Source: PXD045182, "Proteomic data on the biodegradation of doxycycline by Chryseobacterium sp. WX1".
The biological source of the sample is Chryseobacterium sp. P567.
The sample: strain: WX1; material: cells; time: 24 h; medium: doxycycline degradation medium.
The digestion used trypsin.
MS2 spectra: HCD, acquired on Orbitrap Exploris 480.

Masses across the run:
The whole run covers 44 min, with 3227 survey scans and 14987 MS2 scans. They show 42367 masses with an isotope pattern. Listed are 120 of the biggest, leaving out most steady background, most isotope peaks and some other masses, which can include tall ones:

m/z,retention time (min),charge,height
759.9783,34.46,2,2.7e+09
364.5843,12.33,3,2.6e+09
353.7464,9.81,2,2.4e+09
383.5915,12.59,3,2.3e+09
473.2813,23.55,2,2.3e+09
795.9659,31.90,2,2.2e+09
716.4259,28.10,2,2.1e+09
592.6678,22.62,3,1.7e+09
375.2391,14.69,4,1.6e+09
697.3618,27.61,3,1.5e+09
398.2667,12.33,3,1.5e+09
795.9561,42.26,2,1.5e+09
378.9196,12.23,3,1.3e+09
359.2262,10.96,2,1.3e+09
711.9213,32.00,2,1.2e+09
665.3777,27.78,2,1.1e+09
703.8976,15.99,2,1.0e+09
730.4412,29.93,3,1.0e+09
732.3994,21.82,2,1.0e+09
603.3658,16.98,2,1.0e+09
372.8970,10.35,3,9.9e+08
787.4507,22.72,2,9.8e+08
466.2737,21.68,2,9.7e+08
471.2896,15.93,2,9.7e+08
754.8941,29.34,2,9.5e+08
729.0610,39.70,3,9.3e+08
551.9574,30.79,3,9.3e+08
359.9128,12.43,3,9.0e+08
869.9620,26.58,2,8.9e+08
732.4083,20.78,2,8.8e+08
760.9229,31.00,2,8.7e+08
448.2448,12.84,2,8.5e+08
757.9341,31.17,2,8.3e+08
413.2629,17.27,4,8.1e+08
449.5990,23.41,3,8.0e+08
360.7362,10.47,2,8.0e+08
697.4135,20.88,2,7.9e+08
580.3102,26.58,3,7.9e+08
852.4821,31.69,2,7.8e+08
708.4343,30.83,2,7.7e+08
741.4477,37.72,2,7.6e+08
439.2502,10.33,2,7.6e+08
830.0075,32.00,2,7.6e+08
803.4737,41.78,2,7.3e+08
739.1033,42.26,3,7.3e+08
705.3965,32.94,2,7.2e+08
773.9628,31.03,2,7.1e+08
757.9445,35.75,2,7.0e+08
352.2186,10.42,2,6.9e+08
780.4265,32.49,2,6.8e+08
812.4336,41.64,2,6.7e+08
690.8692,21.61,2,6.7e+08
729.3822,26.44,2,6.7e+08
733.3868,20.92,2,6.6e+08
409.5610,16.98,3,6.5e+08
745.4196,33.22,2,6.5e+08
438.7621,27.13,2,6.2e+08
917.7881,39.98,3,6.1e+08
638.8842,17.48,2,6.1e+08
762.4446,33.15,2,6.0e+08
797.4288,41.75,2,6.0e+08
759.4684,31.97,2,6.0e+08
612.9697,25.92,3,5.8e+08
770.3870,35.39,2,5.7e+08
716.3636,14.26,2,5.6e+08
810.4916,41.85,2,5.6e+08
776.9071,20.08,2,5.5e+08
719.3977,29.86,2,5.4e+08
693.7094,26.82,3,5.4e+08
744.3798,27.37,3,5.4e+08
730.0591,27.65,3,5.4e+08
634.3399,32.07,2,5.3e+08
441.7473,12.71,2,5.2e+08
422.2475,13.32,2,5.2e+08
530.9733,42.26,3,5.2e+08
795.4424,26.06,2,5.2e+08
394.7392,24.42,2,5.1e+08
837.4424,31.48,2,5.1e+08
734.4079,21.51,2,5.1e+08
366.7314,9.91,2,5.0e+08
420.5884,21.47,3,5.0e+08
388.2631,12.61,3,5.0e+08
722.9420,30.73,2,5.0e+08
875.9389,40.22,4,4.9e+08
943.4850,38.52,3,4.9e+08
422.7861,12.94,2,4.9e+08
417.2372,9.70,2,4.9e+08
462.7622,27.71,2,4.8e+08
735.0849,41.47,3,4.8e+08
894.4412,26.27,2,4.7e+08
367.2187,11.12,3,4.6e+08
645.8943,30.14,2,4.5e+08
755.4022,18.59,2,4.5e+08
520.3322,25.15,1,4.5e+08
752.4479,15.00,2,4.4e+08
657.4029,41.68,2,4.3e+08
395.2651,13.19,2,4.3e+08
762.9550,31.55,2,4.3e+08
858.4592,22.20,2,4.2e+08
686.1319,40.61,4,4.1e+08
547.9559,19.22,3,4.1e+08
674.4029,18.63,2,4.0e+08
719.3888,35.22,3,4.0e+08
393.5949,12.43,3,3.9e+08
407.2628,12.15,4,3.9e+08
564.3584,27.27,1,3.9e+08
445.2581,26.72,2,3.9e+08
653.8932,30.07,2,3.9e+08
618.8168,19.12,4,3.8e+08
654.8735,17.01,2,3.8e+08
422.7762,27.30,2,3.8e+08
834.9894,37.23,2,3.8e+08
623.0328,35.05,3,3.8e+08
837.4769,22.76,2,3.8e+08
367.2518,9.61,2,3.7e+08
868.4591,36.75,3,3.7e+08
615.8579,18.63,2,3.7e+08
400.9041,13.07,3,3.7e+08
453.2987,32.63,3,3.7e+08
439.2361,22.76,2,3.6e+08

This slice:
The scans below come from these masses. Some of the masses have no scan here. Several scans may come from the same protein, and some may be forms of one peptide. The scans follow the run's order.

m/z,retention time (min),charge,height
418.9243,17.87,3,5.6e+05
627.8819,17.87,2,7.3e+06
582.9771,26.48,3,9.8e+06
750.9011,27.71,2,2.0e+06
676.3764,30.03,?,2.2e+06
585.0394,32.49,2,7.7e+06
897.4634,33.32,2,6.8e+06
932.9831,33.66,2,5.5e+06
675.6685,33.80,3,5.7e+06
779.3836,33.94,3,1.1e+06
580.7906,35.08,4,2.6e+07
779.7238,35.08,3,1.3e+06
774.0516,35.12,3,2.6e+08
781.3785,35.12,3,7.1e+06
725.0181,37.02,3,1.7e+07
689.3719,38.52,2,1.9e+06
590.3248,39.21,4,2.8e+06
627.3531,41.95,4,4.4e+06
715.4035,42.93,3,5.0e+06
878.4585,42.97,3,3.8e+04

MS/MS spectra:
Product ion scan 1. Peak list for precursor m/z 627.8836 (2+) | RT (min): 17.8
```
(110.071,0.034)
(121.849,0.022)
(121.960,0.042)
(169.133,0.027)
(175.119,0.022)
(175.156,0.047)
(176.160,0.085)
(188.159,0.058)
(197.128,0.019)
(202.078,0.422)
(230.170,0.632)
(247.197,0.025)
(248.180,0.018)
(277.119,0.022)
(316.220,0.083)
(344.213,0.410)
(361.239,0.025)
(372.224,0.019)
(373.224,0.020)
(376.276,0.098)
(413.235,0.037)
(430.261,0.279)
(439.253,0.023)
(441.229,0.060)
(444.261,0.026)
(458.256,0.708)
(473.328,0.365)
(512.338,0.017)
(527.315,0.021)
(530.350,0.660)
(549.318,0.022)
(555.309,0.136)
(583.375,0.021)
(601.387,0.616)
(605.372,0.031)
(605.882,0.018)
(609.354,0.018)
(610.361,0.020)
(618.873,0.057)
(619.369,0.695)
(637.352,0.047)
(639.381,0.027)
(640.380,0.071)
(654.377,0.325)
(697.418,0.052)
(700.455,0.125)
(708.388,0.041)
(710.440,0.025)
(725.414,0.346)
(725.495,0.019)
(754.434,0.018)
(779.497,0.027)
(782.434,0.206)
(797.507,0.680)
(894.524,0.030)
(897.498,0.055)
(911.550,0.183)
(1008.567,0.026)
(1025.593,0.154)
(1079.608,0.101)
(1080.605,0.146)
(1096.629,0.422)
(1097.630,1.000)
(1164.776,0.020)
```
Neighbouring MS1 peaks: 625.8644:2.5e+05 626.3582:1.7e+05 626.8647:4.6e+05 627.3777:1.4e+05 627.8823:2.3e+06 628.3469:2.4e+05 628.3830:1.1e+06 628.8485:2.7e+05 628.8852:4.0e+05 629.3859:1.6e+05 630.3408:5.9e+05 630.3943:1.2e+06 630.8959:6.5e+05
Annotation:
169.133  internal-PV-CO
197.128  internal-PV
230.170  intact tag
316.220  a(1)
344.213  b(1)
376.276  y(1)
430.261  a(2)
441.229  b(2)-NH3
458.256  b(2)
473.328  y(2)
512.338  y(3)-H2O
527.315  a(3)
530.350  y(3)
555.309  b(3)
583.375  y(4)-H2O
601.387  y(4)
618.873  parent-H2O++
619.369  parent-NH3++
637.352  b(4)-NH3
654.377  b(4)
697.418  a(5)
700.455  y(5)
708.388  b(5)-NH3
725.414  b(5)
782.434  b(6)
797.507  y(6)
894.524  y(7)-NH3
911.550  y(7)
Interpretation: (tmt)-NNPVAGPK(tmt)
Estimated probability: 99%

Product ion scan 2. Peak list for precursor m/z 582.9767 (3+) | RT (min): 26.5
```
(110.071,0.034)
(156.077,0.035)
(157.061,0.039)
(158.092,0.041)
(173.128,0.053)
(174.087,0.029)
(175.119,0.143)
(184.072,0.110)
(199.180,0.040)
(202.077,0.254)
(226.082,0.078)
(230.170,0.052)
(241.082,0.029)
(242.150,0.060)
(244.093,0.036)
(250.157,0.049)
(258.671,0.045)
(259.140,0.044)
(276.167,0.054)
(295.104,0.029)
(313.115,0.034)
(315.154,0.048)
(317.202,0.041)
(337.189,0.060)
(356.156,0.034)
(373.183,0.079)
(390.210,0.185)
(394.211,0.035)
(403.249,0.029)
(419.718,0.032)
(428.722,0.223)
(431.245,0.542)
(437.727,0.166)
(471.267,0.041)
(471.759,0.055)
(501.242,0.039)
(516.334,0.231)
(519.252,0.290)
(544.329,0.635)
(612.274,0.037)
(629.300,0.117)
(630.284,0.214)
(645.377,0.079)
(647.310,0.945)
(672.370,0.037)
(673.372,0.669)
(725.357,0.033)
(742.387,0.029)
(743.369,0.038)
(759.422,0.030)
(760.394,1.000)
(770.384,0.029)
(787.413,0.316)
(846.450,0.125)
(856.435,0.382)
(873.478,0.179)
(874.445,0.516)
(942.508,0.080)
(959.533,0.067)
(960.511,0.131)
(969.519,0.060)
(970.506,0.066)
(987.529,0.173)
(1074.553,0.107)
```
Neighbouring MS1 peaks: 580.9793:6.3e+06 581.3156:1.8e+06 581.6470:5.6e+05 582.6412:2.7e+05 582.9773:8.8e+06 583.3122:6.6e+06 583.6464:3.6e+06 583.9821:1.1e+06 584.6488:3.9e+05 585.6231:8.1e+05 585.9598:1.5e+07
Annotation:
158.092  y(1)-NH3
175.119  y(1)
226.082  internal-EN-H2O
230.170  intact tag
242.150  internal-IQ
244.093  internal-EN
259.140  y(2)-NH3
276.167  y(2)
315.154  y(5)-H2O++
317.202  b(1)
373.183  y(3)-NH3
390.210  y(3)
403.249  a(2)
431.245  b(2)
501.242  y(4)-H2O
516.334  a(3)
519.252  y(4)
544.329  b(3)
629.300  y(5)-H2O
630.284  y(5)-NH3
645.377  a(4)
647.310  y(5)
673.372  b(4)
742.387  y(6)-H2O
743.369  y(6)-NH3
759.422  a(5)
760.394  y(6)
770.384  b(5)-NH3
787.413  b(5)
846.450  a(6)
856.435  b(6)-H2O
873.478  y(7)
874.445  b(6)
942.508  y(8)-H2O
959.533  a(7)
960.511  y(8)
969.519  b(7)-H2O
970.506  b(7)-NH3
987.529  b(7)
1074.553  y(9)
Interpretation: (tmt)-SNIENSLIQENTR
Estimated probability: 99%

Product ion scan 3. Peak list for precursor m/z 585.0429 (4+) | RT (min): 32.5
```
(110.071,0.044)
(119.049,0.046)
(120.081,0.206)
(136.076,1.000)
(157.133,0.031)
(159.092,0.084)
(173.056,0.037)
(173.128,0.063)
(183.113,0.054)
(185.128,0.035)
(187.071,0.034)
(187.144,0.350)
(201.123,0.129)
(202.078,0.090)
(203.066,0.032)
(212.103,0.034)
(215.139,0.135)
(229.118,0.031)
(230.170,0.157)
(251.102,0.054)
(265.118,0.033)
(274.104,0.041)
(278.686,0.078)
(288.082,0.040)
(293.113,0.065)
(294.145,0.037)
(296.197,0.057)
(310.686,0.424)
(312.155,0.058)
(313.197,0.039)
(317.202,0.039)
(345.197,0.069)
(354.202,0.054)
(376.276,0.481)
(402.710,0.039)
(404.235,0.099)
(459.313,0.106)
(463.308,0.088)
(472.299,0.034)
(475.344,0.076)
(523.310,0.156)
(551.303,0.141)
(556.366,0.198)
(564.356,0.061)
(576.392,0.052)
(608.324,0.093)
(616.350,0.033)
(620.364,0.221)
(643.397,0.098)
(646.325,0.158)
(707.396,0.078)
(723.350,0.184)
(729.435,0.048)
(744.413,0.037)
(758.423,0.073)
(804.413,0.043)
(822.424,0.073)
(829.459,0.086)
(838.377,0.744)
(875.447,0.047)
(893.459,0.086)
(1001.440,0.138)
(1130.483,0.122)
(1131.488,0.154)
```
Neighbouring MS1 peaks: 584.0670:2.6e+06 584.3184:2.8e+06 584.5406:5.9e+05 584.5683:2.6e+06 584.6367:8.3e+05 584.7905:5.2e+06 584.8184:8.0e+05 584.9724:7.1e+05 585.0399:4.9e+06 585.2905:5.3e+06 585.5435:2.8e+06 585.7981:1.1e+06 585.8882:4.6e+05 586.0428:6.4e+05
Annotation:
120.081  imm(F)
136.076  imm(Y)
157.133  internal-IA-CO
173.056  internal-GD
173.128  internal-VT-CO
183.113  internal-VT-H2O
185.128  internal-IA
187.071  internal-AD
187.144  internal-TI-CO
201.123  internal-VT
203.066  internal-DS
215.139  internal-TI
229.118  internal-EV
230.170  intact tag
265.118  internal-YE-CO
274.104  internal-ADS
278.686  y(3)-CH4SO++
288.082  internal-GDD
293.113  internal-YE
310.686  y(3)++
317.202  b(1)
345.197  y(4)-H2O++
354.202  y(4)++
376.276  y(1)
402.710  y(5)-H2O++
404.235  b(2)
459.313  y(2)-CH4SO
523.310  y(2)
551.303  b(3)
556.366  y(3)-CH4SO
608.324  b(4)
620.364  y(3)
643.397  y(4)-CH4SO
707.396  y(4)
723.350  b(5)
758.423  y(5)-CH4SO
804.413  y(5)-H2O
822.424  y(5)
829.459  y(6)-CH4SO
838.377  b(6)
875.447  y(6)-H2O
893.459  y(6)
1001.440  b(7)
1130.483  b(8)
1131.488  b(8) M+1
Interpretation: (tmt)-SSFGDDYEVTIADSPM(ox)K(tmt) with an M+1 precursor
Estimated probability: 99%

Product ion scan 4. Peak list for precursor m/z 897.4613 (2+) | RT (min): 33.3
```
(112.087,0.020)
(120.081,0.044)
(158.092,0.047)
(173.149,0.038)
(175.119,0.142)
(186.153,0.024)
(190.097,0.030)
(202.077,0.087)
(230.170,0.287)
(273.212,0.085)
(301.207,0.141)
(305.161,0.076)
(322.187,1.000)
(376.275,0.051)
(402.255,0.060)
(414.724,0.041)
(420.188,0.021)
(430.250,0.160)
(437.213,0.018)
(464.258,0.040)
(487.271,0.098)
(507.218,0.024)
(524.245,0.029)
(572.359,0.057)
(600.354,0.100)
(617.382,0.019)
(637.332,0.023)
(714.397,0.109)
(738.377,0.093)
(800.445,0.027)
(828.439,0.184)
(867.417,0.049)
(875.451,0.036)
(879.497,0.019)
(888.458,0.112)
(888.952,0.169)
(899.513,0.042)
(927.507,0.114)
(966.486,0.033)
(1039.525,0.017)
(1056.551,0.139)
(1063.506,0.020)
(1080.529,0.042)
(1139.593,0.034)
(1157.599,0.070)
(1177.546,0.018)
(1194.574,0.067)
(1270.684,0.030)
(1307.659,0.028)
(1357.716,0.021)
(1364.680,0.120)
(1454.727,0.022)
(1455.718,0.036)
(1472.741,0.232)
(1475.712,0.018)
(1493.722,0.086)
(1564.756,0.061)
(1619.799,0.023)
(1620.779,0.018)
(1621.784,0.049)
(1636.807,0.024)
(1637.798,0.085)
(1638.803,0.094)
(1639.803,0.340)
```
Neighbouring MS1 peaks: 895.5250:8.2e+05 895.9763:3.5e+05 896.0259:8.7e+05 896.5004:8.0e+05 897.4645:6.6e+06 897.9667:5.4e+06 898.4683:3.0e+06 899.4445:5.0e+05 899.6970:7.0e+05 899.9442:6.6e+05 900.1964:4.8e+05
Annotation:
112.087  imm(R-NH3)
120.081  imm(F)
158.092  y(1)-NH3
175.119  y(1)
230.170  intact tag
273.212  a(1)
301.207  b(1)
305.161  y(2)-NH3
322.187  y(2)
402.255  a(2)
420.188  y(3)-NH3
430.250  b(2)
437.213  y(3)
487.271  b(3)
507.218  y(4)-NH3
524.245  y(4)
572.359  a(4)
600.354  b(4)
637.332  y(5)
714.397  b(5)
738.377  y(6)
800.445  a(6)
828.439  b(6)
867.417  y(7)
888.458  parent-H2O++
888.952  parent-NH3++
899.513  a(7)
927.507  b(7)
966.486  y(8)
1039.525  b(8)-NH3
1056.551  b(8)
1063.506  y(9)-NH3
1080.529  y(9)
1139.593  b(9)-H2O
1157.599  b(9)
1177.546  y(10)-NH3
1194.574  y(10)
1270.684  b(10)
1307.659  y(11)
1357.716  b(11)
1364.680  y(12)
1454.727  b(12)-H2O
1455.718  b(12)-NH3
1472.741  b(12)
1475.712  y(13)-H2O
1493.722  y(13)
1619.799  b(13)
Interpretation: (tmt)-AEGLNNVETLSDFR
Estimated probability: 99%

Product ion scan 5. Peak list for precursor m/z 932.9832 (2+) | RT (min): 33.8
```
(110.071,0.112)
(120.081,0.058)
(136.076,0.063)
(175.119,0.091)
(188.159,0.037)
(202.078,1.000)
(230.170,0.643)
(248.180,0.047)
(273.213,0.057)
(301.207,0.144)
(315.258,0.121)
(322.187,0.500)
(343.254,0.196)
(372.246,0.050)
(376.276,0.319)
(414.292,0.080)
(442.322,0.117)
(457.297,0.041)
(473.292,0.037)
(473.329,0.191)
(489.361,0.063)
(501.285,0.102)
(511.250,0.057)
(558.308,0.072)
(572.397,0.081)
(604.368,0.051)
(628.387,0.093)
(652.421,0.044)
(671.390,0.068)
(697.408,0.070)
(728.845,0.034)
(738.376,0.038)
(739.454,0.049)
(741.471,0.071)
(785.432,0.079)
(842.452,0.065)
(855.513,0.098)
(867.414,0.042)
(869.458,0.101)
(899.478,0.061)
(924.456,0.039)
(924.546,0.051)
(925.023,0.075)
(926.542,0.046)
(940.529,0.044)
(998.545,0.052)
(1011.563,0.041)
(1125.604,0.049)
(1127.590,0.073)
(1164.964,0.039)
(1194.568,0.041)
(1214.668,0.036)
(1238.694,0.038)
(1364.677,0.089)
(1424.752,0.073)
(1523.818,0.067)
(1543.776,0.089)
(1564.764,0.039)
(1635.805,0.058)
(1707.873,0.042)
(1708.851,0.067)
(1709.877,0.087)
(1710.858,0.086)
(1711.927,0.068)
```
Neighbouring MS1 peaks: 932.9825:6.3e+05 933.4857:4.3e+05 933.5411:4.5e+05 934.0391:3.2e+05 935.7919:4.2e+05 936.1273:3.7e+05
Relative to scan 4, the neutral mass is about 71.04 Da heavier. Shared peaks include that scan's b(1), y(1), y(2), y(6), y(7), y(10) and y(12). Shifted by that mass: that scan's b(2) to 501.285 (b(3) here), b(3) to 558.308 (b(4) here), b(4) to 671.390 (b(5) here), b(5) to 785.432 (b(6) here), b(6) to 899.478 (b(7) here).
Annotation:
120.081  imm(F)
175.119  y(1)
230.170  intact tag
273.213  a(1)
301.207  b(1)
322.187  y(2)
372.246  b(2)
473.292  a(3)
501.285  b(3)
558.308  b(4)
671.390  b(5)
738.376  y(6)
785.432  b(6)
867.414  y(7)
899.478  b(7)
998.545  b(8)
1127.590  b(9)
1194.568  y(10)
1364.677  y(12)
1543.776  b(13)
1564.764  y(14)
Interpretation: (tmt)-AAEGLNNVETLSDFR
Estimated probability: 99%

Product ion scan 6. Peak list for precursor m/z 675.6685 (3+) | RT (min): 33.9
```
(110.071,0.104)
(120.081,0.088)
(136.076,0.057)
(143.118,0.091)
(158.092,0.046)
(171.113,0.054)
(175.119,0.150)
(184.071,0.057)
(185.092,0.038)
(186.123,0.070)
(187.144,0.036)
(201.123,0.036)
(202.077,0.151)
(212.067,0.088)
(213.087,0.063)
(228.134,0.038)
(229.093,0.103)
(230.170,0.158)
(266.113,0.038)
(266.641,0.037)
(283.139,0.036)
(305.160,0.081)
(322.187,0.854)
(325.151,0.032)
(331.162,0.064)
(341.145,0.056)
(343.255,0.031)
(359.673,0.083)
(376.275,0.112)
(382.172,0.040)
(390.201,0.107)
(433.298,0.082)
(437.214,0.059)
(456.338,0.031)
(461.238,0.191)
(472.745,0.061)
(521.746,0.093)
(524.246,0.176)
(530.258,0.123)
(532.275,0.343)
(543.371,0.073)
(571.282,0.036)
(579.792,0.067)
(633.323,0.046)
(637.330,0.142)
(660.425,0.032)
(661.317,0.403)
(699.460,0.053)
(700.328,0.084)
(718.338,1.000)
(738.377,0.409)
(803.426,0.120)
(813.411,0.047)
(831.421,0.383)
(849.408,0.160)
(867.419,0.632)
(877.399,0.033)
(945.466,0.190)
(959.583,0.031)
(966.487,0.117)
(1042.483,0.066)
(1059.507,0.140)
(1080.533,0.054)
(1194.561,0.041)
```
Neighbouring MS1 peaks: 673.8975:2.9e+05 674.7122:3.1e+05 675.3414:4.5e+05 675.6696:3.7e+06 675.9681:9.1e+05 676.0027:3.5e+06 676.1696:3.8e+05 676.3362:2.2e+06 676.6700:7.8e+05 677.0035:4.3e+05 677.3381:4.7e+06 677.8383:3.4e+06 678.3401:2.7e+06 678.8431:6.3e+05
Against scan 5, this peptide measures about 160.03 Da heavier. Shared peaks include that scan's y(1), y(2), y(6) and y(7). Shifted by that mass: scan 5's b(1) to 461.238 (b(2) here), b(2) to 532.275 (b(3) here), b(3) to 661.317 (b(4) here), b(4) to 718.338 (b(5) here), b(5) to 831.421 (b(6) here).
Annotation:
120.081  imm(F)
143.118  internal-GL-CO
158.092  y(1)-NH3
171.113  internal-GL
175.119  y(1)
201.123  internal-LS
228.134  internal-LN
229.093  internal-NN
230.170  intact tag
305.160  y(2)-NH3
322.187  y(2)
390.201  b(1)
437.214  y(3)
461.238  b(2)
524.246  y(4)
532.275  b(3)
633.323  a(4)
637.330  y(5)
661.317  b(4)
700.328  b(5)-H2O
718.338  b(5)
738.377  y(6)
803.426  a(6)
813.411  b(6)-H2O
831.421  b(6)
849.408  y(7)-H2O
867.419  y(7)
945.466  b(7)
966.487  y(8)
1042.483  b(8)-NH3
1059.507  b(8)
1080.533  y(9)
Interpretation: (tmt)-C(cam)AAEGLNNVETLSDFR
Estimated probability: 99%

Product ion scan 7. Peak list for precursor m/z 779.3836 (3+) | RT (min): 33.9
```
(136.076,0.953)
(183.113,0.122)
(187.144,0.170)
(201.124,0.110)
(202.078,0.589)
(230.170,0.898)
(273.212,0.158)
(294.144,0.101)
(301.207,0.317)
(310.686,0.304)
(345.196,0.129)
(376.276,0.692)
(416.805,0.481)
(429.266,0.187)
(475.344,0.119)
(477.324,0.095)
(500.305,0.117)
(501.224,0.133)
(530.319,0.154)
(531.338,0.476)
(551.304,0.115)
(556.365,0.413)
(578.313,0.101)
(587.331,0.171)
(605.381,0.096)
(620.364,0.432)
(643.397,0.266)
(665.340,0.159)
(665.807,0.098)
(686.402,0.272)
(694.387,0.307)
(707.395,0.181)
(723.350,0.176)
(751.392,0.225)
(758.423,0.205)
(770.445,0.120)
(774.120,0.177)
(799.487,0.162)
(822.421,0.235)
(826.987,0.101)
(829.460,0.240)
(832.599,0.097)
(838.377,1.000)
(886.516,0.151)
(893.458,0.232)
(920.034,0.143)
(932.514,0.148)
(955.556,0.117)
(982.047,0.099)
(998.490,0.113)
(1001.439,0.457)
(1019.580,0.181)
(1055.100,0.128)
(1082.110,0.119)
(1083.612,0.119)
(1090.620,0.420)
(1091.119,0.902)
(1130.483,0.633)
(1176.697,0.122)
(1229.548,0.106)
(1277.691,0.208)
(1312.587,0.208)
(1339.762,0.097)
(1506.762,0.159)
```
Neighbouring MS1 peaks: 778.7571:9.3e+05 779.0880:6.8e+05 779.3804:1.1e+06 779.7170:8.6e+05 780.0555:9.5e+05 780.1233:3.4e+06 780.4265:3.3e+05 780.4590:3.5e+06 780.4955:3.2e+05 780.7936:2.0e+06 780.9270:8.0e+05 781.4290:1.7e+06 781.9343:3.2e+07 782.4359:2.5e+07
Annotation:
136.076  imm(Y)
230.170  intact tag
310.686  y(3)++
345.196  y(4)-H2O++
376.276  y(1)
551.304  b(3)
556.365  y(3)-CH4SO
620.364  y(3)
643.397  y(4)-CH4SO
707.395  y(4)
723.350  b(5)
758.423  y(5)-CH4SO
822.421  y(5)
829.460  y(6)-CH4SO
838.377  b(6)
893.458  y(6)
1001.439  b(7)
1130.483  b(8)
1229.548  b(9)
1312.587  b(10)-H2O
Interpretation: (tmt)-SSFGDDYEVTIADSPM(ox)K(tmt)
Estimated probability: 99%
Looks chimeric with: (tmt)-AQASVLSLYDNDK(tmt)VK(tmt)/3 at m/z 780.12, with b(2) 429.266, y(2) 475.344, b(3) 500.305, b(4) 587.331, b(5) 686.402, b(6) 799.487, y(3) 832.599, b(7) 886.516, y(6) 1176.697, b(10) 1277.691, y(7) 1339.762, b(12) 1506.762

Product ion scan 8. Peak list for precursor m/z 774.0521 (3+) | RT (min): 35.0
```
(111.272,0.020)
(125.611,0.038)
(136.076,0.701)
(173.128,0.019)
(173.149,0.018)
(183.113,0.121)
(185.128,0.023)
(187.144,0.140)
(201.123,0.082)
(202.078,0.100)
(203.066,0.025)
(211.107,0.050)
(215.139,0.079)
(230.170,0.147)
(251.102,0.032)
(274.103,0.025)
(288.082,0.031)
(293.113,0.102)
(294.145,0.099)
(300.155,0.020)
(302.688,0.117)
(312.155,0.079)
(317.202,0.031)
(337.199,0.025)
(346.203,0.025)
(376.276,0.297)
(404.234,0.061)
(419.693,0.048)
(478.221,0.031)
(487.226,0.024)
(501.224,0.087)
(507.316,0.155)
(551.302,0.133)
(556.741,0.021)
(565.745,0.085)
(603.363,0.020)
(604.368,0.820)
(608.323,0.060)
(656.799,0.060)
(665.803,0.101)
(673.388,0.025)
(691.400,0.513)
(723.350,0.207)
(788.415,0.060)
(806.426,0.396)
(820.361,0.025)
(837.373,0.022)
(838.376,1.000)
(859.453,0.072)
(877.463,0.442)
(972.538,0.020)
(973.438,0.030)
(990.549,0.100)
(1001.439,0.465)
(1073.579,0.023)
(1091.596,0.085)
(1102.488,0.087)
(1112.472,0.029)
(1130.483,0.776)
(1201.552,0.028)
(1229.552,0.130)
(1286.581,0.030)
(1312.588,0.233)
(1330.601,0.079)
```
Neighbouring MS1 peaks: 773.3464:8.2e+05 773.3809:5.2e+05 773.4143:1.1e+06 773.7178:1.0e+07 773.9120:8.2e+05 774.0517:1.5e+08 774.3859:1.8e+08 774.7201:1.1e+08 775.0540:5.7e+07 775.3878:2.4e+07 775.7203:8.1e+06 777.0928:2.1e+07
Relative to scan 7, the neutral mass is about 15.99 Da lighter. Recurring here: scan 7's b(3), b(5), b(6), b(7), b(8), b(9) and y(1). Shifted by that mass, divided by the ion's charge: that scan's y(3) to 604.368, y(3)++ to 302.688, y(4) to 691.400, y(5) to 806.426, y(6) to 877.463.
Annotation:
136.076  imm(Y)
173.128  internal-VT-CO
183.113  internal-VT-H2O
185.128  internal-IA
187.144  internal-TI-CO
201.123  internal-VT
203.066  internal-DS
215.139  internal-TI
230.170  intact tag
274.103  internal-ADS
288.082  internal-GDD
293.113  internal-YE
300.155  internal-IAD
302.688  y(3)++
317.202  b(1)
337.199  y(4)-H2O++
346.203  y(4)++
376.276  y(1)
404.234  b(2)
507.316  y(2)
551.302  b(3)
604.368  y(3)
608.323  b(4)
673.388  y(4)-H2O
691.400  y(4)
723.350  b(5)
788.415  y(5)-H2O
806.426  y(5)
820.361  b(6)-H2O
838.376  b(6)
859.453  y(6)-H2O
877.463  y(6)
972.538  y(7)-H2O
990.549  y(7)
1001.439  b(7)
1073.579  y(8)-H2O
1091.596  y(8)
1102.488  a(8)
1112.472  b(8)-H2O
1130.483  b(8)
1201.552  a(9)
1229.552  b(9)
1312.588  b(10)-H2O
1330.601  b(10)
Interpretation: (tmt)-SSFGDDYEVTIADSPMK(tmt)
Estimated probability: 99%

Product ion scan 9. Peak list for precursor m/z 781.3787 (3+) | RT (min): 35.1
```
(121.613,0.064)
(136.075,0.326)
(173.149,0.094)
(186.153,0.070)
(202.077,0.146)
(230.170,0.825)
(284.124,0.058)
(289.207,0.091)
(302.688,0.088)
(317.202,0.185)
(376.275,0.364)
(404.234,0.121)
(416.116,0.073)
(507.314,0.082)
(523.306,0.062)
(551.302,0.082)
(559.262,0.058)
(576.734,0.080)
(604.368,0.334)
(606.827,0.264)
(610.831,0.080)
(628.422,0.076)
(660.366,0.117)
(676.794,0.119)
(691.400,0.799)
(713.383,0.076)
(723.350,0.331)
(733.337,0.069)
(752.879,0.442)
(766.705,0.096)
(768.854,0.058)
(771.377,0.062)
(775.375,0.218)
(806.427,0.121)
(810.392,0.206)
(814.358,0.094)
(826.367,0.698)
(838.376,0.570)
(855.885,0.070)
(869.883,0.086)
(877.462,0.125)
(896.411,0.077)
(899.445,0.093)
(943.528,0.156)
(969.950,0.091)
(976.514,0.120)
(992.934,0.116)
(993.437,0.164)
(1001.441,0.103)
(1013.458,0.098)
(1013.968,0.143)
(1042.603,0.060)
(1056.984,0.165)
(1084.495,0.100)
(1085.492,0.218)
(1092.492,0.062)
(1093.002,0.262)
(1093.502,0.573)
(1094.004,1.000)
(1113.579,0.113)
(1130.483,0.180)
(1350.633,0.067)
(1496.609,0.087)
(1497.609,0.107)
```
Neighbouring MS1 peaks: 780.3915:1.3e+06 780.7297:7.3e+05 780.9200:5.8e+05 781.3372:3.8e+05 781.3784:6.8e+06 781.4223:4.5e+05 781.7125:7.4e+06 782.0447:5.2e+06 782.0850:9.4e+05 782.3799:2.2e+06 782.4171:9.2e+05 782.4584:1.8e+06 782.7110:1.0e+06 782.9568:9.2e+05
Against scan 8, the neutral mass is about 21.98 Da heavier. The peaks in common include scan 8's b(6), b(7), b(8), y(1), y(2), y(3), y(3)++ and y(4). Moved by the same mass: scan 8's y(6) to 899.445, y(8) to 1113.579.
Annotation:
136.075  imm(Y)
230.170  intact tag
289.207  a(1)
302.688  y(3)++
317.202  b(1)
376.275  y(1)
404.234  b(2)
507.314  y(2)
523.306  a(3)
551.302  b(3)
604.368  y(3)
606.827  y(9)++
691.400  y(4)
723.350  b(5)
752.879  y(11)++
775.375  parent-H2O+++
810.392  y(12)++
838.376  b(6)
896.411  y(14)++
899.445  y(6)
969.950  y(15)++
1001.441  b(7)
1013.458  y(16)++
1013.968  y(16)++ M+1
1113.579  y(8)
1130.483  b(8)
Interpretation: (tmt)-SSFGDDYEVTIADSPMK(tmt) plus a sodium ion in place of a proton (+21.982 Da), site not determined
Estimated probability: 90%

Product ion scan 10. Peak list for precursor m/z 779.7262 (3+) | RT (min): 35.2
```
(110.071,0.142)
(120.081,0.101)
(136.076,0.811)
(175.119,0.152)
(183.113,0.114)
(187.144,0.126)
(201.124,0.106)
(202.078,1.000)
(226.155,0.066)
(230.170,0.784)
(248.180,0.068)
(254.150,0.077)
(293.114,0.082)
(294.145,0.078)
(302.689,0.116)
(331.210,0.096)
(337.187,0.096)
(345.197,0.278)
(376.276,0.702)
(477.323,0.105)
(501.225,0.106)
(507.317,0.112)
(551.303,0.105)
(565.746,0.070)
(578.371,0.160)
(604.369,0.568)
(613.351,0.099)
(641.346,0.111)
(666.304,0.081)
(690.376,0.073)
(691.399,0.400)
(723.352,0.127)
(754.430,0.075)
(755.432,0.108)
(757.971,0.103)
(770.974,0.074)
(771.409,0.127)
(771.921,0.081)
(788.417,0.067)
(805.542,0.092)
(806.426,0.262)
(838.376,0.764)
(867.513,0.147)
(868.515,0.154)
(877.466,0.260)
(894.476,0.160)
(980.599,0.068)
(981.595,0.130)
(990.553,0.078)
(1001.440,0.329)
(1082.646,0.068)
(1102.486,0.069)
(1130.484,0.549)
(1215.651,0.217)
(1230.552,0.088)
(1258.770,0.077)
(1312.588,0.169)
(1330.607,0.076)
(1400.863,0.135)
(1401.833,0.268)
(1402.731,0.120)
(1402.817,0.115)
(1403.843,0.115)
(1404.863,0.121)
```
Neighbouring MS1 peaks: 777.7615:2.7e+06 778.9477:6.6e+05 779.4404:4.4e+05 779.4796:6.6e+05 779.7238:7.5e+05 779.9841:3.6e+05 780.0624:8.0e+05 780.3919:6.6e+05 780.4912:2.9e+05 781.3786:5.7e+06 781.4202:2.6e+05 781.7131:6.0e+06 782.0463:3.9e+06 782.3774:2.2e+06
Annotation:
120.081  imm(F)
136.076  imm(Y)
230.170  intact tag
345.197  y(4)-H2O++
376.276  y(1)
551.303  b(3)
690.376  y(4)-NH3
723.352  b(5)
838.376  b(6)
1001.440  b(7)
1102.486  a(8)
1130.484  b(8)
1312.588  b(10)-H2O
1330.607  b(10)
Interpretation: (tmt)-SSFGDDYEVTIADSPM(ox)K(tmt) with an M+1 precursor
Estimated probability: 35%
Runners-up: (tmt)-SSFGDDYEVTIADSP(ox)MK(tmt) with an M+1 precursor (30%)

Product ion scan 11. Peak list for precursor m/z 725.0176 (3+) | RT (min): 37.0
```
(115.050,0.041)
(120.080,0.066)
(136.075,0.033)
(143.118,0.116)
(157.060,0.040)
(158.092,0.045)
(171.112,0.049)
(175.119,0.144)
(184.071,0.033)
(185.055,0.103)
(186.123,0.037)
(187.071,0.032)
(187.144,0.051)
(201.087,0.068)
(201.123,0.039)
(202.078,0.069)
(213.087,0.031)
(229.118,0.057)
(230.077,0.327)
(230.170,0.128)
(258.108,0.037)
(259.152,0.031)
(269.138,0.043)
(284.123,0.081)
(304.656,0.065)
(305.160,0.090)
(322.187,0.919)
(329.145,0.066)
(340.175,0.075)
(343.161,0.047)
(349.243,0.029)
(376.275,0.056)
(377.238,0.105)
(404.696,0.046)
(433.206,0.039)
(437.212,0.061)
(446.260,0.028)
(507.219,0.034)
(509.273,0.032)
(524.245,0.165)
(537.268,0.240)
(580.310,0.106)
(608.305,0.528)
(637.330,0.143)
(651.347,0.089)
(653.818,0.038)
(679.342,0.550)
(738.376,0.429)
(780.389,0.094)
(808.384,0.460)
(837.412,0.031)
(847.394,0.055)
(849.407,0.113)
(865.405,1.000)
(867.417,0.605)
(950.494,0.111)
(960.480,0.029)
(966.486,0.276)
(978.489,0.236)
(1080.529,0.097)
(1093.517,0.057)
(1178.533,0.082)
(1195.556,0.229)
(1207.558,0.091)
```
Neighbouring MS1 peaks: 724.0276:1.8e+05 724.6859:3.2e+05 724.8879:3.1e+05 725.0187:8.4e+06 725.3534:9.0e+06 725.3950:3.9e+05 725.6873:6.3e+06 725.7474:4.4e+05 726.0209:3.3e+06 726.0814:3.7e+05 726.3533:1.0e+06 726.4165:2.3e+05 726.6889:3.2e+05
Relative to scan 6, the neutral mass is about 148.05 Da heavier. The peaks in common include that scan's y(2), y(3), y(4), y(5), y(6), y(7), y(8) and y(9). Moved by the same mass: that scan's b(7) to 1093.517 (b(8) here), b(8) to 1207.558 (b(9) here).
Annotation:
120.080  imm(F)
143.118  internal-GL-CO
158.092  y(1)-NH3
171.112  internal-GL
175.119  y(1)
187.071  internal-EG
201.087  internal-AE
201.123  internal-LS
229.118  internal-LN(deam)
230.077  internal-N(deam)N
230.170  intact tag
258.108  internal-AEG
305.160  y(2)-NH3
322.187  y(2)
329.145  internal-N(deam)NV
343.161  internal-LN(deam)N
349.243  a(1)
377.238  b(1)
437.212  y(3)
507.219  y(4)-NH3
509.273  a(2)
524.245  y(4)
537.268  b(2)
580.310  a(3)
608.305  b(3)
637.330  y(5)
651.347  a(4)
679.342  b(4)
738.376  y(6)
780.389  a(5)
808.384  b(5)
837.412  a(6)
847.394  b(6)-H2O
849.407  y(7)-H2O
865.405  b(6)
867.417  y(7)
950.494  a(7)
960.480  b(7)-H2O
966.486  y(8)
978.489  b(7)
1080.529  y(9)
1093.517  b(8)
1178.533  y(10)-NH3
1195.556  y(10)
1207.558  b(9)
Interpretation: (tmt)-FC(cam)AAEGLN(deam)NVETLSDFR
Estimated probability: 98%

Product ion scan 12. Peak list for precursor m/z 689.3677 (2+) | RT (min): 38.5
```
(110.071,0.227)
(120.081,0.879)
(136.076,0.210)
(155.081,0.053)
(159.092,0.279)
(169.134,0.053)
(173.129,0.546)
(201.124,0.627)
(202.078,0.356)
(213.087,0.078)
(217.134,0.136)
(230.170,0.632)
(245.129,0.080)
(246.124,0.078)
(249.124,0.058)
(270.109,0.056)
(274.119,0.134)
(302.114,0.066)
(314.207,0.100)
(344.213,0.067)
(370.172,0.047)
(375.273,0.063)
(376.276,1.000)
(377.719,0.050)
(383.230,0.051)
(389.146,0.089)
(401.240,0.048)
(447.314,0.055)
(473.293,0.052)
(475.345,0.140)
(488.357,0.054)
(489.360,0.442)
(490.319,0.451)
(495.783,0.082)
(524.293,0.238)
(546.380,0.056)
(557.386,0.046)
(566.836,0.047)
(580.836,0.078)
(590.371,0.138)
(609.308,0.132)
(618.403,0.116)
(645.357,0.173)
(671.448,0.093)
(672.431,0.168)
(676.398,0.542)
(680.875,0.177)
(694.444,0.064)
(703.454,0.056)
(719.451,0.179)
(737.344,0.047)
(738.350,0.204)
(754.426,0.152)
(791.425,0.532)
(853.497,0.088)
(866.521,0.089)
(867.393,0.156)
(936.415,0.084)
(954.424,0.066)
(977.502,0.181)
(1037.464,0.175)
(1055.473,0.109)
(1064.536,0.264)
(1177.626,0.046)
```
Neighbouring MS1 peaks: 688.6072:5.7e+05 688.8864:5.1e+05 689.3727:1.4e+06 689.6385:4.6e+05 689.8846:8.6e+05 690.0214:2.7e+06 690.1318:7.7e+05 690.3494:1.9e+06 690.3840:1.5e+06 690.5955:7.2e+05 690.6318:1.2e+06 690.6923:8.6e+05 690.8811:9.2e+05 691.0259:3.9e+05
Annotation:
159.092  imm(W)
173.129  a(2)
201.124  b(2)
230.170  intact tag
314.207  b(3)
376.276  y(1)
383.230  b(4)-H2O
389.146  internal-SWD
401.240  b(4)
473.293  y(2)-NH3
490.319  y(2)
676.398  y(3)
791.425  y(4)
977.502  y(5)
1064.536  y(6)
1177.626  y(7)
Interpretation: SLLSWDWNK(tmt)
Estimated probability: 90%

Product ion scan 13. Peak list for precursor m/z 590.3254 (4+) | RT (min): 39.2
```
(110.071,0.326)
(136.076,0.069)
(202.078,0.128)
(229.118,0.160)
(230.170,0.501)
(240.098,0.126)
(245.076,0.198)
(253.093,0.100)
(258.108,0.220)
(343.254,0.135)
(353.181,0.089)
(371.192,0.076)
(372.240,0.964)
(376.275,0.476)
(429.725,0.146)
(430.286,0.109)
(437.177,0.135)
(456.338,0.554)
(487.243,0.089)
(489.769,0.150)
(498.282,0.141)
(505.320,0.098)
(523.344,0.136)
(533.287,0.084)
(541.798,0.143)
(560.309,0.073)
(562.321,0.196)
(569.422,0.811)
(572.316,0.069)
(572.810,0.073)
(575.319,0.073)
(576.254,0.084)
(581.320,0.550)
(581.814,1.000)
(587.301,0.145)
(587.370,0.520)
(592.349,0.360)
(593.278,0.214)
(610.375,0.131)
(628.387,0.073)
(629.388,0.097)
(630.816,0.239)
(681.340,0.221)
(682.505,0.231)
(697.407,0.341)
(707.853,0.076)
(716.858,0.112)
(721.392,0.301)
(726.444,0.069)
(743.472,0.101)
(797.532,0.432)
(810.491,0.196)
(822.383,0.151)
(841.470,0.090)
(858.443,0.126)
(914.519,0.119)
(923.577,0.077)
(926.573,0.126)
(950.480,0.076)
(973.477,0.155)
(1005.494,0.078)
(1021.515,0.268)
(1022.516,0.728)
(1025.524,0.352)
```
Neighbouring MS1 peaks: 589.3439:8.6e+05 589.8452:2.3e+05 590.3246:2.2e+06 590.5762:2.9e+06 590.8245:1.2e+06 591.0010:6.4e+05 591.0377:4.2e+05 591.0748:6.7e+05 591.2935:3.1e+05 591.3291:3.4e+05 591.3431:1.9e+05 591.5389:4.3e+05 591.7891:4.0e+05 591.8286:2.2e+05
Annotation:
110.071  imm(H)
230.170  intact tag
343.254  b(1)
376.275  y(1)
429.725  y(5)++
456.338  b(2)
487.243  y(6)++
505.320  y(2)
569.422  b(3)
575.319  y(3)-NH3
587.301  y(8)++
592.349  y(3)
630.816  y(9)++
681.340  y(10)++
682.505  b(4)
707.853  y(11)-H2O++
716.858  y(11)++
721.392  y(4)
797.532  b(5)
858.443  y(5)
926.573  b(6)
973.477  y(6)
Interpretation: (tmt)-ILILDEATSSIDHESEK(tmt)
Estimated probability: 99%

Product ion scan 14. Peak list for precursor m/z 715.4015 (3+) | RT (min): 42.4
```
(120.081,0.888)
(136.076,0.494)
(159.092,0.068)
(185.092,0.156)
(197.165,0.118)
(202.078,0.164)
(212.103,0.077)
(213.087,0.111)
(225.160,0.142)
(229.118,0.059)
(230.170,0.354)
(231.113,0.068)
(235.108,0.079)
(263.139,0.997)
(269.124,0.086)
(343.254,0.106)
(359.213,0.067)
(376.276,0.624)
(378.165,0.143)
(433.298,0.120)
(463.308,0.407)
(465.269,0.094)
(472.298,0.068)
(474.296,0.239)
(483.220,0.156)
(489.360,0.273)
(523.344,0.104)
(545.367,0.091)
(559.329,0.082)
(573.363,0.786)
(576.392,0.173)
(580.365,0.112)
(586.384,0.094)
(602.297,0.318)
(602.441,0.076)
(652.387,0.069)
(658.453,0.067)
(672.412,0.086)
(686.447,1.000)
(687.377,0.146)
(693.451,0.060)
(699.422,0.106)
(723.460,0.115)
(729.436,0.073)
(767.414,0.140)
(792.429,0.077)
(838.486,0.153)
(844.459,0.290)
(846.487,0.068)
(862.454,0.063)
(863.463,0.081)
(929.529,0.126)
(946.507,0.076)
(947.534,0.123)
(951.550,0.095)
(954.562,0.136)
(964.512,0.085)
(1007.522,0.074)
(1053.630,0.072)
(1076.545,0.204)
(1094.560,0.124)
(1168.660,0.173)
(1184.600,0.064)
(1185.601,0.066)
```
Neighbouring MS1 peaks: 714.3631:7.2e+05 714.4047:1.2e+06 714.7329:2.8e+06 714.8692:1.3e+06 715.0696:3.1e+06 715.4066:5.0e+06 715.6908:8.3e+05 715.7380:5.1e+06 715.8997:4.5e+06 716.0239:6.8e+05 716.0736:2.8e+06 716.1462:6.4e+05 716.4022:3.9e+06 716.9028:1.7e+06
Annotation:
120.081  imm(F)
136.076  imm(Y)
230.170  intact tag
359.213  b(1)
376.276  y(1)
463.308  y(2)
472.298  b(2)
559.329  b(3)
576.392  y(3)
672.412  b(4)
723.460  y(4)
729.436  b(5)
838.486  y(5)
844.459  b(6)
1007.522  b(7)
1076.545  b(8)-H2O
1094.560  b(8)
Interpretation: (tmt)-EISLGDYSVLDFLSK(tmt)
Estimated probability: 99%

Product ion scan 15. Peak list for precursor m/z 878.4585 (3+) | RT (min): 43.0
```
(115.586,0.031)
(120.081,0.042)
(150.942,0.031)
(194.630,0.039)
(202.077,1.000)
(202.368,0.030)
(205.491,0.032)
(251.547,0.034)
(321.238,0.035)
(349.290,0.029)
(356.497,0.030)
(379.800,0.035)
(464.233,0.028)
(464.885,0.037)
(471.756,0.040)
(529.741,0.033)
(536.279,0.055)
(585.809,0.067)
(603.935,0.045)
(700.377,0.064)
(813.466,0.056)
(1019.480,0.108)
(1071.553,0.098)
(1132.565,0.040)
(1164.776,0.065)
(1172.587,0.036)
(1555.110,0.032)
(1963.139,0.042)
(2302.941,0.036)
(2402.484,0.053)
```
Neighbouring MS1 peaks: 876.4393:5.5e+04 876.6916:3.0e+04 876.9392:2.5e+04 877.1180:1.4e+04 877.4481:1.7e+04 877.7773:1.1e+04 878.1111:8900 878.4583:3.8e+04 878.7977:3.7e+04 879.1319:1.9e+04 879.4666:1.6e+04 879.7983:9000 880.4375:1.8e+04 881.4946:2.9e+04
Annotation:
120.081  imm(F)
700.377  b(5)
813.466  b(6)
1019.480  y(9)
1071.553  b(8)
1132.565  y(10)
Interpretation: (tmt)-VAGENIEEVAFIIGDFGPEIER
Estimated probability: 60%

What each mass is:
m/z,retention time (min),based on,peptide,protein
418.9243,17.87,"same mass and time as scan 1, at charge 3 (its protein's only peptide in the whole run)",(tmt)-NNPVAGPK(tmt),Peptidase (A0A411DNG6) (rests on one peptide)
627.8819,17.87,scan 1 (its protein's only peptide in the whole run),(tmt)-NNPVAGPK(tmt),Peptidase (A0A411DNG6) (rests on one peptide)
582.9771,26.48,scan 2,(tmt)-SNIENSLIQENTR,Sugar phosphate nucleotidyltransferase (A0AAJ1R5X5)
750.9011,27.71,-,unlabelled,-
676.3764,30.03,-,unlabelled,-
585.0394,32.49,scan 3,(tmt)-SSFGDDYEVTIADSPM(ox)K(tmt) with an M+1 precursor,tpx
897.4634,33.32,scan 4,(tmt)-AEGLNNVETLSDFR,tpx
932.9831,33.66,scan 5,(tmt)-AAEGLNNVETLSDFR,tpx
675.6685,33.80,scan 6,(tmt)-C(cam)AAEGLNNVETLSDFR,tpx
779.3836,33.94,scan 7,(tmt)-SSFGDDYEVTIADSPM(ox)K(tmt),tpx
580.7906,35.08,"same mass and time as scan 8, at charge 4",(tmt)-SSFGDDYEVTIADSPMK(tmt),tpx
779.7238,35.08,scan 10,(tmt)-SSFGDDYEVTIADSPM(ox)K(tmt) with an M+1 precursor (only a guess),"tpx, if the peptide is right"
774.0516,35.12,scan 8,(tmt)-SSFGDDYEVTIADSPMK(tmt),tpx
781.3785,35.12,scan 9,"(tmt)-SSFGDDYEVTIADSPMK(tmt) and a sodium ion in place of a proton (+21.982 Da), position not fixed by the fragments",tpx
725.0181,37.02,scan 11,(tmt)-FC(cam)AAEGLN(deam)NVETLSDFR,tpx
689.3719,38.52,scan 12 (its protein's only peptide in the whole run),SLLSWDWNK(tmt),TonB-dependent receptor (A0A411DJE1) (rests on one peptide)
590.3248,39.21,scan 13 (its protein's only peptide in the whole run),(tmt)-ILILDEATSSIDHESEK(tmt),ABC transporter ATP-binding protein (A0A411DHP8) (rests on one peptide)
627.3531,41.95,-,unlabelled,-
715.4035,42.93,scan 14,(tmt)-EISLGDYSVLDFLSK(tmt),Sugar phosphate nucleotidyltransferase (A0AAJ1R5X5)
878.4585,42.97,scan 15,(tmt)-VAGENIEEVAFIIGDFGPEIER (uncertain),"a variant or close relative of Sugar phosphate nucleotidyltransferase (A0AAJ1R5X5), if the peptide is right"

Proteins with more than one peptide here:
- Scans 2 and 14: 2 peptides of Sugar phosphate nucleotidyltransferase (QX233_19430, A0AAJ1R5X5, Chryseobacterium gambrini). These scans cover residues 289-301 and 324-338 of its 338 residues. Scan 15 may belong here too.
- Scans 3, 4, 5, 6, 7, 8, 9 and 11: 5 peptides of Thiol peroxidase (tpx, A0A411DM60, Chryseobacterium indologenes). These scans cover residues 94-127 of its 166 residues. Scan 10 may belong here too.